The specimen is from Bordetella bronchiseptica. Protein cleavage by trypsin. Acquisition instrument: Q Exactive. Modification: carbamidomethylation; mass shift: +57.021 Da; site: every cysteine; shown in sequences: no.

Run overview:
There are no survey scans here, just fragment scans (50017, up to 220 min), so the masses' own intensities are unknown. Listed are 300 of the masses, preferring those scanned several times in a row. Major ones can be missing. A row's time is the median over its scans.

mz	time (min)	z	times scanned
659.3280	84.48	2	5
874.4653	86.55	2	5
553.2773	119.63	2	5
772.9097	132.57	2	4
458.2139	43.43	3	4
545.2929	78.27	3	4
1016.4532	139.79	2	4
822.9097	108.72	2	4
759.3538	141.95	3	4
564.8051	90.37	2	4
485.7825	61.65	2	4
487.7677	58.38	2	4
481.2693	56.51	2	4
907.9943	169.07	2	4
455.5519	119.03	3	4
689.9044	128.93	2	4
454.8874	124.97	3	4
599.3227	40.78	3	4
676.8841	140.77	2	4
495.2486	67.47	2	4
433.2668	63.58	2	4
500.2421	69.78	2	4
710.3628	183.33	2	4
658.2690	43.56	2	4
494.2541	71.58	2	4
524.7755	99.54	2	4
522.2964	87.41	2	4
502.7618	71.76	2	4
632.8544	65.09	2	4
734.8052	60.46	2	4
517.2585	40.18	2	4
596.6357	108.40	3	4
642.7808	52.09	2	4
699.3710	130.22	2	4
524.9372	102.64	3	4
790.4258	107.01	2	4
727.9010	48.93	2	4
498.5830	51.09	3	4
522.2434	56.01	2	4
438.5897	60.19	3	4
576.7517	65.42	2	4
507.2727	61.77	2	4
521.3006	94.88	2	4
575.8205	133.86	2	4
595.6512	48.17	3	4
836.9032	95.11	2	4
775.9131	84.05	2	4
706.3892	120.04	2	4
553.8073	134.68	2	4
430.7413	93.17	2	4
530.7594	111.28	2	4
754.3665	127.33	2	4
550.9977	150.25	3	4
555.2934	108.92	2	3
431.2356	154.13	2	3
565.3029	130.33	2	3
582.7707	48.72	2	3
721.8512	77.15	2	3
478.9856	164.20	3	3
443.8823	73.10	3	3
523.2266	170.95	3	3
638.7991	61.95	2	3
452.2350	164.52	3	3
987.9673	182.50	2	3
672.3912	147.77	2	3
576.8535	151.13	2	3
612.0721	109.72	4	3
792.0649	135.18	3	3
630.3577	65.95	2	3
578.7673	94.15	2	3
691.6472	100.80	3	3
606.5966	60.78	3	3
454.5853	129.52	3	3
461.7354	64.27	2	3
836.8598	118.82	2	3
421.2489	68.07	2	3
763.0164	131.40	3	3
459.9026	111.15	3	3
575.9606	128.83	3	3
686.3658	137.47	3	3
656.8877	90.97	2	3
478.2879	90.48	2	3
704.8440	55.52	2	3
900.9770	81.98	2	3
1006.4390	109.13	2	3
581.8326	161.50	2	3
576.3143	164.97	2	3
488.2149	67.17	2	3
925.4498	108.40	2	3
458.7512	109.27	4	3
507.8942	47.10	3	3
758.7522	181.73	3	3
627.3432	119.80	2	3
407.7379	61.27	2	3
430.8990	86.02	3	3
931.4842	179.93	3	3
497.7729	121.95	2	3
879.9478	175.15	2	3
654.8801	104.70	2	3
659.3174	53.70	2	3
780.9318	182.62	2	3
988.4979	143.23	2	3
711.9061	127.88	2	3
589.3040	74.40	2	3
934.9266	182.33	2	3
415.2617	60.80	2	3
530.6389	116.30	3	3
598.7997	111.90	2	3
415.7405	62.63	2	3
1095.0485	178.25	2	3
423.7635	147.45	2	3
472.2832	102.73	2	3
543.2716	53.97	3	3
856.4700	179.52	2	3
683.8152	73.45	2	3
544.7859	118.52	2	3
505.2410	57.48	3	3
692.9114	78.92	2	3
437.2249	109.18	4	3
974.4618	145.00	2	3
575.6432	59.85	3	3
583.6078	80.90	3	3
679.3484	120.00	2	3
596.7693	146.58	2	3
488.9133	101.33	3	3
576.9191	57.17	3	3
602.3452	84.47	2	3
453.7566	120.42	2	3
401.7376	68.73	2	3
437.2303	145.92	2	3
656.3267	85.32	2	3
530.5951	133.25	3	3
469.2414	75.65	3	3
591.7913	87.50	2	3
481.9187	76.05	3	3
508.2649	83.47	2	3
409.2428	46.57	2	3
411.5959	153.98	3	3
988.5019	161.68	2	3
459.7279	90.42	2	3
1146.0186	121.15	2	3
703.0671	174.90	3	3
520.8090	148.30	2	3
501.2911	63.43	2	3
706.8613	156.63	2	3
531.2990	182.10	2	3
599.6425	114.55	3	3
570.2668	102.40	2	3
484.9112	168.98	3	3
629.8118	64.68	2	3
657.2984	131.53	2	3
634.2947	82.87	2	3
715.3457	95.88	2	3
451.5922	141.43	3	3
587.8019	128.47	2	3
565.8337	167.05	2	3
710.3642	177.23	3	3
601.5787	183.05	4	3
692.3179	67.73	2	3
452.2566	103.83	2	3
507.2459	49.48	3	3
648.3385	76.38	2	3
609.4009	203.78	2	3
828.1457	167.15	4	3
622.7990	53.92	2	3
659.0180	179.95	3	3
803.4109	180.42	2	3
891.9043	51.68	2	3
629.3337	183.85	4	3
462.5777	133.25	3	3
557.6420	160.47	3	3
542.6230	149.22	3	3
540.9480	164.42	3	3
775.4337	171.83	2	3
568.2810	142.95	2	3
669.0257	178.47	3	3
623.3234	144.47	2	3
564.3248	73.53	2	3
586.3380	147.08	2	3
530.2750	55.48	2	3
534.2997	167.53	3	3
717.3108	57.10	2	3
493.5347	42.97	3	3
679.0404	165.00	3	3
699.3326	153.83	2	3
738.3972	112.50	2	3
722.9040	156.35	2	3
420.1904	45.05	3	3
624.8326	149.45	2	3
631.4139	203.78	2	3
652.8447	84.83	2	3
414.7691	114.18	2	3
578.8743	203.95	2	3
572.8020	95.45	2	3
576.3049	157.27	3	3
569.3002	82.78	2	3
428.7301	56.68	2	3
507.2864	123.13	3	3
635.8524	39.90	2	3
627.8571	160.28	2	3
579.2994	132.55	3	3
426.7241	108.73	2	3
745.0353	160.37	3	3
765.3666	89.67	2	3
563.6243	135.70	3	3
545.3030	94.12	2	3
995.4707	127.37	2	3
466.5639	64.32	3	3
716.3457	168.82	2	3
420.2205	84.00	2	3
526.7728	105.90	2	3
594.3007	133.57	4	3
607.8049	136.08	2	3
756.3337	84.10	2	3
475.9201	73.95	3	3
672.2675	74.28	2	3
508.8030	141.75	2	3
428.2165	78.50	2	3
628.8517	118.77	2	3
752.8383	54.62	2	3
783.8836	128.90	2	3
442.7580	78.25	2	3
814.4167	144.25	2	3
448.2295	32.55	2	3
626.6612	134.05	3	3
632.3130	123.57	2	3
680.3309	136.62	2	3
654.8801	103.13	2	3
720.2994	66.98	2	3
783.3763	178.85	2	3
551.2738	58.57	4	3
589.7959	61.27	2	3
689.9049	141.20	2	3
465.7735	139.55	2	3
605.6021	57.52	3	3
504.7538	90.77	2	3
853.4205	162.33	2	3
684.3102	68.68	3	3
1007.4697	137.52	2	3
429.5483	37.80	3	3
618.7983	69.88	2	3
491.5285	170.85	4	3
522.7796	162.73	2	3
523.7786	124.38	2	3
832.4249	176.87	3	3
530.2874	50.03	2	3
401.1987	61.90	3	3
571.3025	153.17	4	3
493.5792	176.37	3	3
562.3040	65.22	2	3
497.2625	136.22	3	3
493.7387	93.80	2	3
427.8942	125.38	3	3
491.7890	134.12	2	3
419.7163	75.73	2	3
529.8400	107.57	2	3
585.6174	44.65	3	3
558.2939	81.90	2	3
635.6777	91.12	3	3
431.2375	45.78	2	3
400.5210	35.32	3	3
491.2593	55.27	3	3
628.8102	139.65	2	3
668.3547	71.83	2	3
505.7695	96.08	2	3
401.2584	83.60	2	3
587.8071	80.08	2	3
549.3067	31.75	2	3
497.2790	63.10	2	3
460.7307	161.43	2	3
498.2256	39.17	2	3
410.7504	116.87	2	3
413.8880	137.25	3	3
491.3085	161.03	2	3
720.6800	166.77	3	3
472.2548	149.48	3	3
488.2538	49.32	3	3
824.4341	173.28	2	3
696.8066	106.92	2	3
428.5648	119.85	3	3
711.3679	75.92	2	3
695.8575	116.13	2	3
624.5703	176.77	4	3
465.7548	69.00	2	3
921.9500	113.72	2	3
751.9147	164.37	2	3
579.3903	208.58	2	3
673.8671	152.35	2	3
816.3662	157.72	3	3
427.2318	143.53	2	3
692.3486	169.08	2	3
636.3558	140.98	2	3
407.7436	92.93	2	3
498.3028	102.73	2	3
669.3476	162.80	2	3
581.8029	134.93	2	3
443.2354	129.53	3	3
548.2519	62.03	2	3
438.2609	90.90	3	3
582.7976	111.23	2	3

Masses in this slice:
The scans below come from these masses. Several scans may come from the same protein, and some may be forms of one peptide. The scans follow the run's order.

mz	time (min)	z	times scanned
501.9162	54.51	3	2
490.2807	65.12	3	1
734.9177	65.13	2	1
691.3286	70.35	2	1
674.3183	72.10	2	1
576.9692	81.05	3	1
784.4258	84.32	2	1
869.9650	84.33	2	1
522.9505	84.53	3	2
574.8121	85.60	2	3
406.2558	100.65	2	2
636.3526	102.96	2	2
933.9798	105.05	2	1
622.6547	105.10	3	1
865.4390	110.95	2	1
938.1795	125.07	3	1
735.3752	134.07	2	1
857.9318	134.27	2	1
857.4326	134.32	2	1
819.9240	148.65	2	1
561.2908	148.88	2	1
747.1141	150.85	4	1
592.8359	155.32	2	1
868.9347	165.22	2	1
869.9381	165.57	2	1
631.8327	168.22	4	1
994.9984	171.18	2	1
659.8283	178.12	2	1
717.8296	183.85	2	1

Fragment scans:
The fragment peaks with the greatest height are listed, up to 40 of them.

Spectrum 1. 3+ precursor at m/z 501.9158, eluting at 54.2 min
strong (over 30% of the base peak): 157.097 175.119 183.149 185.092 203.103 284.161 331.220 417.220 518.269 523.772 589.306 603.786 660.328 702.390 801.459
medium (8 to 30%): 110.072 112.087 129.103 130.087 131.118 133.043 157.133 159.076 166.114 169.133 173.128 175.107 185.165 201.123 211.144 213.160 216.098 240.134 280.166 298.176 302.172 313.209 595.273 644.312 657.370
Best hit: SPLCGNTISQDRR (good, 90%)
Labelled peaks:
175.119 y1 +R
331.220 y2 +R
166.114 y2^2
523.772 y9^2
603.786 y10^2 +C
660.328 y11^2 +L
185.092 b2 +SP
298.176 b3 +L
313.209 y2-H2O
644.312 y5-NH3
595.273 y10-NH3^2
280.166 b3-H2O
157.097 a2
173.128 IS-CO internal
183.149 PL-CO internal
201.123 IS internal
211.144 PL internal
216.098 NT internal
112.087 Imm-R-NH3
133.043 Imm-C(cam)
Apparently also in the isolation window: TTVLATGGAGR, charge 2, m/z 502.28; its peaks: b2 203.103, b3 302.172, y5 417.220, y6 518.269, y7 589.306, y8 702.390, y9 801.459

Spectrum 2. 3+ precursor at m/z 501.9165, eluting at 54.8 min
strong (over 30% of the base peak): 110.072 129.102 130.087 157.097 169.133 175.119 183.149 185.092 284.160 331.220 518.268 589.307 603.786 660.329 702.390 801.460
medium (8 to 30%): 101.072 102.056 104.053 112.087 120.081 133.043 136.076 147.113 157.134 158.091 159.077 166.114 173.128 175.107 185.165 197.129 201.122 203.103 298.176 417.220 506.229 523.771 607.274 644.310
The same precursor as scan 1. Shared peaks include scan 1's b2, b3, y1, y2, y2^2, y9^2, y10^2 and y11^2.
Best hit: SPLCGNTISQDRR (good, 90%)
Labelled peaks:
175.119 y1 +R
331.220 y2 +R
166.114 y2^2
523.771 y9^2
603.786 y10^2 +C
660.329 y11^2 +L
185.092 b2 +SP
298.176 b3 +L
158.091 y1-NH3
644.310 y5-NH3
157.097 a2
101.072 Imm-Q
112.087 Imm-R-NH3
133.043 Imm-C(cam)

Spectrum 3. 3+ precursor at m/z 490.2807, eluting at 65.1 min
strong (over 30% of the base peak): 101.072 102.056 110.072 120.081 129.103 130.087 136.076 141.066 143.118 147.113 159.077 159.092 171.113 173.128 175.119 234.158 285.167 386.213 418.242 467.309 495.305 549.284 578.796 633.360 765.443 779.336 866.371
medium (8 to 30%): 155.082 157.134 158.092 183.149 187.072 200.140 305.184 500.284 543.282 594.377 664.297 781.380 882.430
Best hit: RQPIVGGGAGTGLSAK (good, 90%)
Labelled peaks:
147.113 y1 +K
305.184 y3 +SA
633.360 y7
285.167 b2 +RQ
495.305 b4 +PI
594.377 b5 +V
765.443 b8 +GGG
129.103 y1-H2O
130.087 y1-NH3
200.140 y2-H2O
467.309 a4
101.072 Imm-Q

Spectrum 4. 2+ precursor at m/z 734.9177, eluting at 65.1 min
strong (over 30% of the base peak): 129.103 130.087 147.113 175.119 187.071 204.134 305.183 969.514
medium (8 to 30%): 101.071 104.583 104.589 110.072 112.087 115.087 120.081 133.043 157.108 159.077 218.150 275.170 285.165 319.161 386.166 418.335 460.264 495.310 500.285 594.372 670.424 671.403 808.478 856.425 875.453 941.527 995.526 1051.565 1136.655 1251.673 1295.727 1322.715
The same neutral mass as scan 3, in a different charge state and at about the same time. The peaks in common include that scan's b2, b4, b5, y1 and y3.
Best hit: RQPIVGGGAGTGLSAK (good, 90%)
Labelled peaks:
147.113 y1 +K
218.150 y2 +A
305.183 y3 +S
875.453 y11
285.165 b2 +RQ
495.310 b4 +PI
594.372 b5 +V
1051.565 b12
1251.673 b14 +LS
1322.715 b15 +A
129.103 y1-H2O
130.087 y1-NH3
101.071 Imm-Q
112.087 Imm-R-NH3

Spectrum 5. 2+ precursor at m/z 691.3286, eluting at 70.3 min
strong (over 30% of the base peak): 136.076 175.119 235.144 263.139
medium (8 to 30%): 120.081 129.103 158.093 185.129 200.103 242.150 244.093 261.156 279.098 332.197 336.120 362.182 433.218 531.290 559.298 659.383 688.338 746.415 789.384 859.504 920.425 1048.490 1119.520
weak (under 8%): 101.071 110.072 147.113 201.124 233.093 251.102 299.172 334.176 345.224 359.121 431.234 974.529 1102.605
Best hit: YVAQMTEQAANR (firm, 99%)
Labelled peaks:
175.119 y1 +R
431.234 y4 +AAN
559.298 y5 +Q
688.338 y6 +E
789.384 y7 +T
920.425 y8 +M
1048.490 y9 +Q
1119.520 y10 +A
263.139 b2 +YV
334.176 b3 +A
158.093 y1-NH3
235.144 a2
200.103 AQ internal
233.093 MT internal
299.172 VAQ internal
101.071 Imm-Q
136.076 Imm-Y
Apparently also in the isolation window: YDGADLSKGEAVR, charge 2, m/z 690.84; its peaks: b2 279.098, b3 336.120, y3 345.224, y5 531.290, y6 659.383, y7 746.415, y8 859.504, y9 974.529

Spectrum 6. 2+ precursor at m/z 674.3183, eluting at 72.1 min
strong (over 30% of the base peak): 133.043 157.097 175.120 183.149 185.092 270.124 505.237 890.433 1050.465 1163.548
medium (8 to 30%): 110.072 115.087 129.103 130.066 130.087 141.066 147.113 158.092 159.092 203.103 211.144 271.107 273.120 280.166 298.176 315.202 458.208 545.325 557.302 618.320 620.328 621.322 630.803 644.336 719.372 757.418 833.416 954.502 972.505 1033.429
Relative to scan 1, the neutral mass is about 156.10 Da lighter. The peaks in common include scan 1's b2, b3 and y1.
Best hit: SPLCGNTISQDR (firm, 99%)
Labelled peaks:
175.120 y1 +R
505.237 y4 +SQD
618.320 y5 +I
719.372 y6 +T
833.416 y7 +N
890.433 y8 +G
1050.465 y9 +C
1163.548 y10 +L
630.803 y11^2 +P
185.092 b2 +SP
298.176 b3 +L
458.208 b4 +C
158.092 y1-NH3
273.120 y2-NH3
1033.429 y9-NH3
280.166 b3-H2O
157.097 a2
183.149 PL-CO internal
211.144 PL internal
133.043 Imm-C(cam)

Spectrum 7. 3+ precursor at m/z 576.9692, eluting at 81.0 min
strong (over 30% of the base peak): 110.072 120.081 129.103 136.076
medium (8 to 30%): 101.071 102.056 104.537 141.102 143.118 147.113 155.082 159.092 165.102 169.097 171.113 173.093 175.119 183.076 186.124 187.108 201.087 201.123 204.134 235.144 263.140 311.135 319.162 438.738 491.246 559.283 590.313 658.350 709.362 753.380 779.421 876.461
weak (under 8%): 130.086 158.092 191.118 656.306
Best hit: TGHKGDLPAVYVTADGK (good, 90%)
Labelled peaks:
147.113 y1 +K
204.134 y2 +G
319.162 y3 +D
491.246 y5 +TA
590.313 y6 +V
753.380 y7 +Y
709.362 b7
129.103 y1-H2O
130.086 y1-NH3
186.124 y2-H2O
187.108 y2-NH3
141.102 PA-CO internal
143.118 AV-CO internal
155.082 TA-H2O internal
169.097 PA internal
171.113 AV internal
173.093 TA internal
201.123 VT internal
235.144 VY-CO internal
263.140 VY internal
110.072 Imm-H
136.076 Imm-Y

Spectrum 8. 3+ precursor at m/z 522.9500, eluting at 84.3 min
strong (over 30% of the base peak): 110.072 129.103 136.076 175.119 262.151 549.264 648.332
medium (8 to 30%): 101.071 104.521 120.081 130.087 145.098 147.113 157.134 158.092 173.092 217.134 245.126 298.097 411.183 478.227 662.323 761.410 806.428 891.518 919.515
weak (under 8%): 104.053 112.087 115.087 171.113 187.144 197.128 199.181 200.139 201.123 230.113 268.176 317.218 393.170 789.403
Best hit: KRPFYNLVATDSR (firm, 99%)
Labelled peaks:
175.119 y1 +R
262.151 y2 +S
478.227 y4 +TD
549.264 y5 +A
648.332 y6 +V
761.410 y7 +L
806.428 b6
919.515 b7 +L
158.092 y1-NH3
245.126 y2-NH3
268.176 b2-NH3
789.403 b6-NH3
891.518 a7
145.098 AT-CO internal
171.113 VA internal
173.092 AT internal
112.087 Imm-R-NH3
120.081 Imm-F
136.076 Imm-Y

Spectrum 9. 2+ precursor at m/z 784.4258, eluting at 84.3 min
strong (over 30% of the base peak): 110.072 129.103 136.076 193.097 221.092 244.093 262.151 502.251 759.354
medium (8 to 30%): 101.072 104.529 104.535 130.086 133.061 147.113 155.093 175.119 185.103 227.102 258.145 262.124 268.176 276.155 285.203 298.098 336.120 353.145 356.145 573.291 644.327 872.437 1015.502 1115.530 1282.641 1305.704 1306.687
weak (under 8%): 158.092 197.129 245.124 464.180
Best hit: KRPFYNLVATDSR at M+1 (fair, 80%)
Labelled peaks:
175.119 y1 +R
262.151 y2 +S
1282.641 y11
285.203 b2 +KR
1305.704 b11
158.092 y1-NH3
245.124 y2-NH3
268.176 b2-NH3
136.076 Imm-Y

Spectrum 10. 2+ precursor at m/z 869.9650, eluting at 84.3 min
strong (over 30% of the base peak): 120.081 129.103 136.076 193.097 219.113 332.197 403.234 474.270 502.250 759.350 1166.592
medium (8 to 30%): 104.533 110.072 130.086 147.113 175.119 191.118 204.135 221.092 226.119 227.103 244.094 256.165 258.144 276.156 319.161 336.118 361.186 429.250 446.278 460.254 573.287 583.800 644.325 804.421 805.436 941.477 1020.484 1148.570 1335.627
Best hit: AFLAAVPQHTQQTQAK (firm, 99%)
Labelled peaks:
147.113 y1 +K
804.421 y7
941.477 y8 +H
1166.592 y10 +PQ
583.800 y10^2
219.113 b2 +AF
332.197 b3 +L
403.234 b4 +A
474.270 b5 +A
129.103 y1-H2O
130.086 y1-NH3
429.250 y4-H2O
191.118 a2
446.278 a5
226.119 PQ internal
256.165 LAA internal
110.072 Imm-H
120.081 Imm-F

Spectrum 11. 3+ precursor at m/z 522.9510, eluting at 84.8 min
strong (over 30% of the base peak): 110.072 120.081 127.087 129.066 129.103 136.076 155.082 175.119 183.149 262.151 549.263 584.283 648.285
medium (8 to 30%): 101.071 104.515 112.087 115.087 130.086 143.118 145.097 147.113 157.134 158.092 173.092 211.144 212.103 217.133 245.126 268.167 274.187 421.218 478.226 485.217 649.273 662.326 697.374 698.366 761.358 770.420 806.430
Same precursor as scan 8. Shared peaks include scan 8's b6, y1, y2, y4 and y5.
Best hit: KRPFYNLVATDSR (good, 90%)
Labelled peaks:
175.119 y1 +R
262.151 y2 +S
478.226 y4 +TD
549.263 y5 +A
806.430 b6
158.092 y1-NH3
245.126 y2-NH3
112.087 Imm-R-NH3
120.081 Imm-F
136.076 Imm-Y

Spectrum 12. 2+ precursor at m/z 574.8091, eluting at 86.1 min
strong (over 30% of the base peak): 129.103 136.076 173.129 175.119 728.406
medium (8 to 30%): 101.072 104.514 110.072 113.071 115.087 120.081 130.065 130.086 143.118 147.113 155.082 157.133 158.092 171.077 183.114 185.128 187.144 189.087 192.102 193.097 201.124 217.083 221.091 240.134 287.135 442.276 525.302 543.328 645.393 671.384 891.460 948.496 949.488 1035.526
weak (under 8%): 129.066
Best hit: LSGYGQTGPLR (firm, 99%)
Labelled peaks:
175.119 y1 +R
442.276 y4 +GPL
543.328 y5 +T
671.384 y6 +Q
728.406 y7 +G
891.460 y8 +Y
948.496 y9 +G
1035.526 y10 +S
201.124 b2 +LS
158.092 y1-NH3
183.114 b2-H2O
240.134 b3-H2O
173.129 a2
155.082 GP internal
193.097 GY-CO internal
221.091 GY internal
287.135 GQT internal
101.072 Imm-Q
136.076 Imm-Y

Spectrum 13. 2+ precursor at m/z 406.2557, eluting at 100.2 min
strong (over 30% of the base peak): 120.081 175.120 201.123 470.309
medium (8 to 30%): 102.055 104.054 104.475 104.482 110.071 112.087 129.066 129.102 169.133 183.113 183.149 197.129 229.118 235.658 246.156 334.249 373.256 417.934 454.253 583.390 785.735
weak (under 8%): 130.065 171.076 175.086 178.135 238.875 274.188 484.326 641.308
Best hit: EVLPVVR (firm, 99%)
Labelled peaks:
175.120 y1 +R
274.188 y2 +V
373.256 y3 +V
470.309 y4 +P
235.658 y4^2
583.390 y5 +L
229.118 b2 +EV
102.055 a1
201.123 a2
112.087 Imm-R-NH3

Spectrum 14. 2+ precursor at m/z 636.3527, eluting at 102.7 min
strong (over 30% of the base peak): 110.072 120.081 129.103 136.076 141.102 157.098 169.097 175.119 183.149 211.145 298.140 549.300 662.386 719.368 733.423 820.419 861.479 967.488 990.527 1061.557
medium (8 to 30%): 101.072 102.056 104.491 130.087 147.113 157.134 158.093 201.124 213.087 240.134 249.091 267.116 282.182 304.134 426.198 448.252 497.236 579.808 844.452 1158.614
Best hit: LPAEQALTATTR (firm, 99%)
Labelled peaks:
175.119 y1 +R
448.252 y4 +ATT
549.300 y5 +T
662.386 y6 +L
733.423 y7 +A
861.479 y8 +Q
990.527 y9 +E
1061.557 y10 +A
1158.614 y11 +P
579.808 y11^2
211.145 b2 +LP
282.182 b3 +A
158.093 y1-NH3
844.452 y8-NH3
183.149 a2
298.140 PAE internal
426.198 PAEQ internal
497.236 PAEQA internal
101.072 Imm-Q
102.056 Imm-E

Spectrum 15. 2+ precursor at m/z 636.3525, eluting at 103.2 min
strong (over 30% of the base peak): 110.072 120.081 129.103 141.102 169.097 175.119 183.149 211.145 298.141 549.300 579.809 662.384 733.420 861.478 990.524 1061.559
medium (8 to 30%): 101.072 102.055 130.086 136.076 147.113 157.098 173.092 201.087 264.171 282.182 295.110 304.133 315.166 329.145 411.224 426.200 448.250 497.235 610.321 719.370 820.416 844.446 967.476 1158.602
The same precursor as scan 14. The peaks in common include that scan's y4, y5, y6, y7, y8, y9, y10 and y11^2.
Best hit: LPAEQALTATTR (firm, 99%)
Labelled peaks:
175.119 y1 +R
448.250 y4 +ATT
549.300 y5 +T
662.384 y6 +L
733.420 y7 +A
861.478 y8 +Q
990.524 y9 +E
1061.559 y10 +A
579.809 y11^2 +P
211.145 b2 +LP
282.182 b3 +A
411.224 b4 +E
610.321 b6 +QA
844.446 y8-NH3
264.171 b3-H2O
183.149 a2
141.102 PA-CO internal
169.097 PA internal
173.092 TA internal
201.087 AE internal
298.141 PAE internal
329.145 AEQ internal
426.200 PAEQ internal
497.235 PAEQA internal
101.072 Imm-Q
102.055 Imm-E

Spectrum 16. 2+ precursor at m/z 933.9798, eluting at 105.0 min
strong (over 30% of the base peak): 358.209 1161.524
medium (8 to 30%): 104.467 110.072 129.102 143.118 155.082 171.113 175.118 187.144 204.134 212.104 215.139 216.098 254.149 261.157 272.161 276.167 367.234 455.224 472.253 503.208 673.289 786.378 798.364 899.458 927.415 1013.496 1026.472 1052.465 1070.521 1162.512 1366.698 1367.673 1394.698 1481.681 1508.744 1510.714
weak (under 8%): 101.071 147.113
Best hit: RDEANSLLNGPQVNPGGK at M+1 (firm, 99%)
Labelled peaks:
147.113 y1 +K
204.134 y2 +G
261.157 y3 +G
358.209 y4 +P
472.253 y5 +N
673.289 b6
786.378 b7 +L
899.458 b8 +L
1013.496 b9 +N
1070.521 b10 +G
1394.698 b13 +PQV
1508.744 b14 +N
129.102 y1-H2O
455.224 y5-NH3
1366.698 a13
212.104 PGG internal
101.071 Imm-Q

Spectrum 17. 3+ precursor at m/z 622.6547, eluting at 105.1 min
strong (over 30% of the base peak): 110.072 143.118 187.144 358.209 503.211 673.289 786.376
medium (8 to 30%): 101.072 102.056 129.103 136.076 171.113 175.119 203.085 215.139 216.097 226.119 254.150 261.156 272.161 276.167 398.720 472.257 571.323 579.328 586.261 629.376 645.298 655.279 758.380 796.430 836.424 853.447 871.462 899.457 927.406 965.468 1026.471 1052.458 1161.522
Best hit: RDEANSLLNGPQVNPGGK (firm, 99%)
Labelled peaks:
261.156 y3 +GGK
358.209 y4 +P
472.257 y5 +N
571.323 y6 +V
796.430 y8 +PQ
398.720 y8^2
853.447 y9 +G
586.261 b5
673.289 b6 +S
786.376 b7 +L
899.457 b8 +L
129.103 y1-H2O
836.424 y9-NH3
655.279 b6-H2O
645.298 a6
758.380 a7
871.462 a8
101.072 Imm-Q
102.056 Imm-E

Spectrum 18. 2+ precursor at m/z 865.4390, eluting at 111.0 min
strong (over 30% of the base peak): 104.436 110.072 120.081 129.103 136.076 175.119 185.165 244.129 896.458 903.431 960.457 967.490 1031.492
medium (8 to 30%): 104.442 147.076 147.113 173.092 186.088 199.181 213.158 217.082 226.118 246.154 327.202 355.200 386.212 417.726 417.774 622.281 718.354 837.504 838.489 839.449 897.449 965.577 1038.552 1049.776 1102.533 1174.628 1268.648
Best hit: VLNATEAAGPIQDGM[+15.9949]AR (good, 90%)
Labelled peaks:
175.119 y1 +R
246.154 y2 +A
903.431 y8
960.457 y9 +G
1031.492 y10 +A
1102.533 y11 +A
213.158 b2 +VL
327.202 b3 +N
386.212 y4-CH4SO
896.458 y9-CH4SO
967.490 y10-CH4SO
185.165 a2
226.118 AGP internal

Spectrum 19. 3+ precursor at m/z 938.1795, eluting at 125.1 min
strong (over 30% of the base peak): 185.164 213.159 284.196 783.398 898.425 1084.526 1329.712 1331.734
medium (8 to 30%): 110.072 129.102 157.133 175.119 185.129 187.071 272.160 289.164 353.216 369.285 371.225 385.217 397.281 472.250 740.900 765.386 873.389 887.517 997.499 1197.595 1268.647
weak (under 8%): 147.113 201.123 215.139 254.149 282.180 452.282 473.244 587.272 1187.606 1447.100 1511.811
Best hit: not identified

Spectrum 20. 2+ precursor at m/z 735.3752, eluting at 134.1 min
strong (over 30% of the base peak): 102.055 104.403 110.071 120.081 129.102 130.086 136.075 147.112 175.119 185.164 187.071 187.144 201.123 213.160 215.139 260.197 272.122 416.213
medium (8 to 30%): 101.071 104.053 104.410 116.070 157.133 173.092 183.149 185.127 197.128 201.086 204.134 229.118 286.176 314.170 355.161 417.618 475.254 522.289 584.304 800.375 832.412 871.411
Best hit: TLAEALADTPAPDGK (firm, 99%)
Labelled peaks:
147.112 y1 +K
204.134 y2 +G
416.213 y4 +PD
584.304 y6 +PA
800.375 y8 +DT
871.411 y9 +A
215.139 b2 +TL
286.176 b3 +A
129.102 y1-H2O
130.086 y1-NH3
197.128 b2-H2O
187.144 a2
272.122 AEA internal
314.170 LAE internal
102.055 Imm-E

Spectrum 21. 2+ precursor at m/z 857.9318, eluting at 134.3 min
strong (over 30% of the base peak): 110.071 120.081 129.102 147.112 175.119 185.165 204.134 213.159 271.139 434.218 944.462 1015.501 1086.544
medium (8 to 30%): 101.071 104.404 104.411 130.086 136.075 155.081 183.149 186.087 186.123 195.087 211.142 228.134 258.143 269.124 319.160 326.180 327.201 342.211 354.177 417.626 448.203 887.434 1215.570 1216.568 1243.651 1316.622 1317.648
Best hit: VLNATEAAGPIQDGMAR at M+1 (firm, 99%)
Labelled peaks:
175.119 y1 +R
434.218 y4 +GMA
887.434 y8
944.462 y9 +G
1015.501 y10 +A
1086.544 y11 +A
1215.570 y12 +E
1316.622 y13 +T
213.159 b2 +VL
327.201 b3 +N
185.165 a2
155.081 GP internal
183.149 PI-CO internal
186.087 NA internal
211.142 PI internal
228.134 LN internal
101.071 Imm-Q
1216.568 y12+i

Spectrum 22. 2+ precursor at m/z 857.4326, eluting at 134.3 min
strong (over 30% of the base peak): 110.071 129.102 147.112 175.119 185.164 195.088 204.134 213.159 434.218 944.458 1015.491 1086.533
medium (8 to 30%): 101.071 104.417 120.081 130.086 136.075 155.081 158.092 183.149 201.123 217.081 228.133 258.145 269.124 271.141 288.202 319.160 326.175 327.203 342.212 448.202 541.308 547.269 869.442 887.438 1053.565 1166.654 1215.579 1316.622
Compared with scan 18, this peptide measures about 16.01 Da lighter. Recurring here: that scan's b2, b3 and y1. Shifted by that mass: scan 18's y8 to 887.438, y9 to 944.458, y10 to 1015.491, y11 to 1086.533.
Best hit: VLNATEAAGPIQDGMAR (firm, 99%)
Labelled peaks:
175.119 y1 +R
434.218 y4 +GMA
887.438 y8
944.458 y9 +G
1015.491 y10 +A
1086.533 y11 +A
1215.579 y12 +E
1316.622 y13 +T
213.159 b2 +VL
327.203 b3 +N
158.092 y1-NH3
869.442 y8-H2O
185.164 a2
155.081 GP internal
228.133 LN internal
101.071 Imm-Q

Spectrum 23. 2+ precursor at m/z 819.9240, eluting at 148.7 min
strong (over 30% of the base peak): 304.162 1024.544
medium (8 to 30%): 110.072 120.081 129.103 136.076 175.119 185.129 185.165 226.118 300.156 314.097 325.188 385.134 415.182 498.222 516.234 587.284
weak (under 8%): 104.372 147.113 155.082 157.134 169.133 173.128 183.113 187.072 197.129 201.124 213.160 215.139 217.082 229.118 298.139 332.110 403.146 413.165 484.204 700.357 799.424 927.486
Best hit: LADDTVPGAVIAPDER (firm, 99%)
Labelled peaks:
175.119 y1 +R
304.162 y2 +E
587.284 y5 +APD
700.357 y6 +I
799.424 y7 +V
927.486 y9 +GA
1024.544 y10 +P
185.129 b2 +LA
300.156 b3 +D
415.182 b4 +D
516.234 b5 +T
498.222 b5-H2O
157.134 a2
155.082 PG internal
169.133 VP-CO internal
173.128 TV-CO internal
183.113 TV-H2O internal
185.165 VI-CO internal
187.072 AD internal
197.129 VP internal
201.124 TV internal
213.160 VI internal
217.082 DT internal
226.118 PGA internal
314.097 DDT-H2O internal
325.188 VPGA internal
332.110 DDT internal
403.146 ADDT internal
413.165 APDE internal

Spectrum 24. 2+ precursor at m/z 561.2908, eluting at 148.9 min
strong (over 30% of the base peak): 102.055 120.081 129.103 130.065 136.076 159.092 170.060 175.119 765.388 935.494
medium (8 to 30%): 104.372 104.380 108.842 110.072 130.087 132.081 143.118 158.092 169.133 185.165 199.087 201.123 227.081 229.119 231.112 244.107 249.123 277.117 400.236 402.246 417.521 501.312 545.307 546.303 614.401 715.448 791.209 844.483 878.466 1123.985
Best hit: WGLGYEQLR (firm, 99%)
Labelled peaks:
175.119 y1 +R
545.307 y4 +EQL
765.388 y6 +GY
878.466 y7 +L
935.494 y8 +G
244.107 b2 +WG
158.092 y1-NH3
102.055 Imm-E
136.076 Imm-Y
159.092 Imm-W

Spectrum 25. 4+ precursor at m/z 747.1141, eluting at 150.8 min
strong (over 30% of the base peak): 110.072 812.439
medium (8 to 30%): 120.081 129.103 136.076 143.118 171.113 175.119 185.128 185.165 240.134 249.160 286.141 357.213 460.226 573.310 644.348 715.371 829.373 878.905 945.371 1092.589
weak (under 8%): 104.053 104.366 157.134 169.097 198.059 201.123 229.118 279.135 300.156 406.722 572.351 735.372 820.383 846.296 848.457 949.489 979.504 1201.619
Best hit: VADLAGHALMIHVGGDNYSDHPAALGGGGGR (firm, 99%)
Labelled peaks:
175.119 y1 +R
460.226 y6
573.310 y7 +L
644.348 y8 +A
812.439 y10 +PA
406.722 y10^2
949.489 y11 +H
829.373 y18^2
878.905 y19^2 +V
820.383 y25^3
171.113 b2 +VA
286.141 b3 +D
735.372 b8
848.457 b9 +L
979.504 b10 +M
1092.589 b11 +I
143.118 a2
157.134 LA-CO internal
169.097 PA internal
185.128 LA internal
201.123 DL-CO internal
229.118 DL internal
240.134 PAA internal
300.156 ADL internal
104.053 Imm-M
110.072 Imm-H
136.076 Imm-Y

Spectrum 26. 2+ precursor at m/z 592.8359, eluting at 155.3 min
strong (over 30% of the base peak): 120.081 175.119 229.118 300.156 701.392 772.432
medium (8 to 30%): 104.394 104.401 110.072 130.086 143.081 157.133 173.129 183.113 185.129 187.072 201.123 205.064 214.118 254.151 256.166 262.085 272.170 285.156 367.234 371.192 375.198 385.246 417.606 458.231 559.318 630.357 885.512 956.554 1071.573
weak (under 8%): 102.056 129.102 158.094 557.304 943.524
Best hit: IDAIAAAALAER (firm, 99%)
Labelled peaks:
175.119 y1 +R
375.198 y3 +AE
559.318 y5 +AL
630.357 y6 +A
701.392 y7 +A
772.432 y8 +A
885.512 y9 +I
956.554 y10 +A
1071.573 y11 +D
229.118 b2 +ID
300.156 b3 +A
158.094 y1-NH3
201.123 a2
143.081 AA internal
157.133 AI-CO internal
185.129 AI internal
187.072 DA internal
214.118 AAA internal
256.166 AIA internal
285.156 AAAA internal
371.192 DAIA internal
102.056 Imm-E

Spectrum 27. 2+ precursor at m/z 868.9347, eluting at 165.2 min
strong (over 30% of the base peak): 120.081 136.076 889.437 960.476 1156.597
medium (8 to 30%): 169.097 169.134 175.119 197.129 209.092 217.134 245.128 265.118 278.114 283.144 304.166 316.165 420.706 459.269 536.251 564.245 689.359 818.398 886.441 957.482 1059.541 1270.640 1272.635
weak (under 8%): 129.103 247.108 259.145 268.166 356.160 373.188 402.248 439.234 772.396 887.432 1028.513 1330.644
Best hit: VGFYNPVAAEGTENLR (firm, 99%)
Labelled peaks:
175.119 y1 +R
402.248 y3 +NL
689.359 y6 +GTE
818.398 y7 +E
889.437 y8 +A
960.476 y9 +A
1059.541 y10 +V
1156.597 y11 +P
1270.640 y12 +N
304.166 b3 +VGF
564.245 b5-NH3
129.103 a2
169.134 PV-CO internal
197.129 PV internal
268.166 PVA internal
278.114 YN internal
120.081 Imm-F
136.076 Imm-Y

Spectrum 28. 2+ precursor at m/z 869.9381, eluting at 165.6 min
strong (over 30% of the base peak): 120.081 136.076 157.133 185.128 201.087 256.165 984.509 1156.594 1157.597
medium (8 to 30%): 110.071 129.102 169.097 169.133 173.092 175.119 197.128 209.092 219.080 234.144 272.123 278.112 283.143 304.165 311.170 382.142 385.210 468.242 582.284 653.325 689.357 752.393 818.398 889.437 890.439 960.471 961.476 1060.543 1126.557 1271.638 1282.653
Best hit: VGFYNPVAAEGTENLR at M+2 (good, 85%); else VGFYN[+0.9840]PVAAEGTENLR at M+1 (speculative, 5%)
Labelled peaks, assuming the first:
175.119 y1 +R
689.357 y6
818.398 y7 +E
889.437 y8 +A
960.471 y9 +A
1156.594 y11 +PV
304.165 b3 +VGF
129.102 a2
272.123 AAE internal
311.170 NPV internal
468.242 PVAAE internal
120.081 Imm-F
136.076 Imm-Y
890.439 y8+i
961.476 y9+i
1157.597 y11+i

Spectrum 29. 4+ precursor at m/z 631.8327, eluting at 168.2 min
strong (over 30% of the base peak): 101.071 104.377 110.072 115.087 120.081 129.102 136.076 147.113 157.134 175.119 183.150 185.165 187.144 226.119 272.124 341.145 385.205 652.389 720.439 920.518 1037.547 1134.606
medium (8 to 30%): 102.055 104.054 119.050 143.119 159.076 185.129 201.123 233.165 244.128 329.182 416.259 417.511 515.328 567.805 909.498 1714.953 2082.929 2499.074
Best hit: GDVIVLCHGGPIATPQDAAHVLQR (good, 90%)
Labelled peaks:
175.119 y1 +R
416.259 y3 +LQ
515.328 y4 +V
652.389 y5 +H
909.498 y8 +DAA
1037.547 y9 +Q
1134.606 y10 +P
567.805 y10^2
272.124 b3 +GDV
385.205 b4 +I
244.128 a3
341.145 PQD internal
101.071 Imm-Q
110.072 Imm-H

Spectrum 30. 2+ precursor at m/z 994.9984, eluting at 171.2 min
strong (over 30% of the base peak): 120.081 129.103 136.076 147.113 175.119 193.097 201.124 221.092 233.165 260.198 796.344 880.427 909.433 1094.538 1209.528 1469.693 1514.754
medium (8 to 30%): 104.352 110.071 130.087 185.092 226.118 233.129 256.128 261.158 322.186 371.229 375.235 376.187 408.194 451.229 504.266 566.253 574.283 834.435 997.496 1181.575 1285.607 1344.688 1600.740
Best hit: SRHEALADIYESIDELK (good, 90%)
Labelled peaks:
147.113 y1 +K
260.198 y2 +L
504.266 y4 +DE
880.427 b8
1285.607 b11 +IYE
1600.740 b14 +SID
129.103 y1-H2O
130.087 y1-NH3
371.229 y3-H2O
451.229 HEAL internal
110.071 Imm-H
136.076 Imm-Y

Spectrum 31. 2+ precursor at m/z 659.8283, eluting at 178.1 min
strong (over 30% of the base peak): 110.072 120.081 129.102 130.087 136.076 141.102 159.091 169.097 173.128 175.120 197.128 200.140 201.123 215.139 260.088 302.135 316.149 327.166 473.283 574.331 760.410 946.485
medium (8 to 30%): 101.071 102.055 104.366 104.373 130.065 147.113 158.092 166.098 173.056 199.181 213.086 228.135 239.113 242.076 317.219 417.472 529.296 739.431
Best hit: GDSLWWTVQAR (firm, 99%)
Labelled peaks:
175.120 y1 +R
473.283 y4 +VQA
574.331 y5 +T
760.410 y6 +W
946.485 y7 +W
173.056 b2 +GD
260.088 b3 +S
158.092 y1-NH3
242.076 b3-H2O
316.149 DSL internal
101.071 Imm-Q
159.091 Imm-W

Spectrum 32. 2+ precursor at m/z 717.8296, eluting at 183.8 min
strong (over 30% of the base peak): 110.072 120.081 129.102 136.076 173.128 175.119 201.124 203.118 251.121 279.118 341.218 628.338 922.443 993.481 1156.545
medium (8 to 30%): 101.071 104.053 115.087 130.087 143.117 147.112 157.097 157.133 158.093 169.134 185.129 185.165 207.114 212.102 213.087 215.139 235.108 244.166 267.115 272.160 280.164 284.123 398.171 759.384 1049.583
Best hit: FMYAYMPNLER (firm, 99%)
Labelled peaks:
175.119 y1 +R
628.338 y5
759.384 y6 +M
922.443 y7 +Y
993.481 y8 +A
1156.545 y9 +Y
279.118 b2 +FM
158.093 y1-NH3
251.121 a2
207.114 YA-CO internal
212.102 PN internal
235.108 YA internal
398.171 YAY internal
104.053 Imm-M
120.081 Imm-F
136.076 Imm-Y

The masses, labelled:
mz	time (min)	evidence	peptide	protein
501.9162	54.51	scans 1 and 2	SPLCGNTISQDRR	orn
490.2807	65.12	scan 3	RQPIVGGGAGTGLSAK	TIM-barrel signal transduction protein (A0ABR4RAB2)
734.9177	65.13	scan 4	RQPIVGGGAGTGLSAK	TIM-barrel signal transduction protein (A0ABR4RAB2)
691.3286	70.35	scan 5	YVAQMTEQAANR	cheZ
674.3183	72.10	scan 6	SPLCGNTISQDR	orn
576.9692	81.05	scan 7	TGHKGDLPAVYVTADGK	sodC
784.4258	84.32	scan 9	KRPFYNLVATDSR at M+1 (uncertain)	rpsP, if the peptide is right
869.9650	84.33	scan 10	AFLAAVPQHTQQTQAK	cheZ
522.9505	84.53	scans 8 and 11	KRPFYNLVATDSR	rpsP
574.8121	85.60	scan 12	LSGYGQTGPLR	CoA-transferase family III protein (A0ABR4R9H6)
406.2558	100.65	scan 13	EVLPVVR	TIM-barrel signal transduction protein (A0ABR4RAB2)
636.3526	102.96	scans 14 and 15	LPAEQALTATTR	TIM-barrel signal transduction protein (A0ABR4RAB2)
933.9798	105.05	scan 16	RDEANSLLNGPQVNPGGK at M+1	cheZ
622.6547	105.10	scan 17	RDEANSLLNGPQVNPGGK	cheZ
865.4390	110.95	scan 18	VLNATEAAGPIQDGM[+15.9949]AR	cheZ
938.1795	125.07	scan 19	unknown	-
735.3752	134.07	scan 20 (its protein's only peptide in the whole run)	TLAEALADTPAPDGK	ilvD2 (rests on one peptide)
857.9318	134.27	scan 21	VLNATEAAGPIQDGMAR at M+1	cheZ
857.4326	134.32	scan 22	VLNATEAAGPIQDGMAR	cheZ
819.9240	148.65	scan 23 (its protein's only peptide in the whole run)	LADDTVPGAVIAPDER	Pyrimidine permease RutG (A0ABR4R832) (rests on one peptide)
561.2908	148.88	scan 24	WGLGYEQLR	CoA-transferase family III protein (A0ABR4R9H6)
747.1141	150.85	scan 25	VADLAGHALMIHVGGDNYSDHPAALGGGGGR	sodC
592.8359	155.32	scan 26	IDAIAAAALAER	TIM-barrel signal transduction protein (A0ABR4RAB2)
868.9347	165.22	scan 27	VGFYNPVAAEGTENLR	rpsP
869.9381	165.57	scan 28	VGFYNPVAAEGTENLR at M+2	rpsP
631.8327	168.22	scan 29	GDVIVLCHGGPIATPQDAAHVLQR	TIM-barrel signal transduction protein (A0ABR4RAB2)
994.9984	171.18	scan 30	SRHEALADIYESIDELK	orn
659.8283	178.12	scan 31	GDSLWWTVQAR	CoA-transferase family III protein (A0ABR4R9H6)
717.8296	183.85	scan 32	FMYAYMPNLER	orn

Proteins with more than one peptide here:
- Scans 1, 2, 6, 30 and 32: 4 peptides of Oligoribonuclease (orn, Q7WGX3). These scans cover residues 102-125 and 156-172 of its 181 residues.
- Scans 3, 4, 13, 14, 15, 26 and 29: 5 peptides of TIM-barrel signal transduction protein (L490_3127, A0ABR4RAB2). These scans cover residues 20-35, 80-86, 207-242 and 258-269 of its 276 residues.
- Scans 5, 10, 16, 17, 18, 21 and 22: 4 peptides of Protein phosphatase CheZ (cheZ, A0ABR4REX2). These scans cover residues 48-76, 107-122 and 167-184 of its 203 residues.
- Scans 7 and 25: 2 peptides of Superoxide dismutase [Cu-Zn] (sodC, A0ABR4R9A7). These scans cover residues 105-121 and 133-163 of its 170 residues.
- Scans 8, 11, 27 and 28: 2 peptides of Small ribosomal subunit protein bS16 (rpsP, Q7WHL9). These scans cover residues 13-25 and 36-51 of its 86 residues. Scan 9 may belong here too.
- Scans 12, 24 and 31: 3 peptides of CoA-transferase family III protein (L490_1215, A0ABR4R9H6). These scans cover residues 59-69, 109-117 and 128-138 of its 416 residues.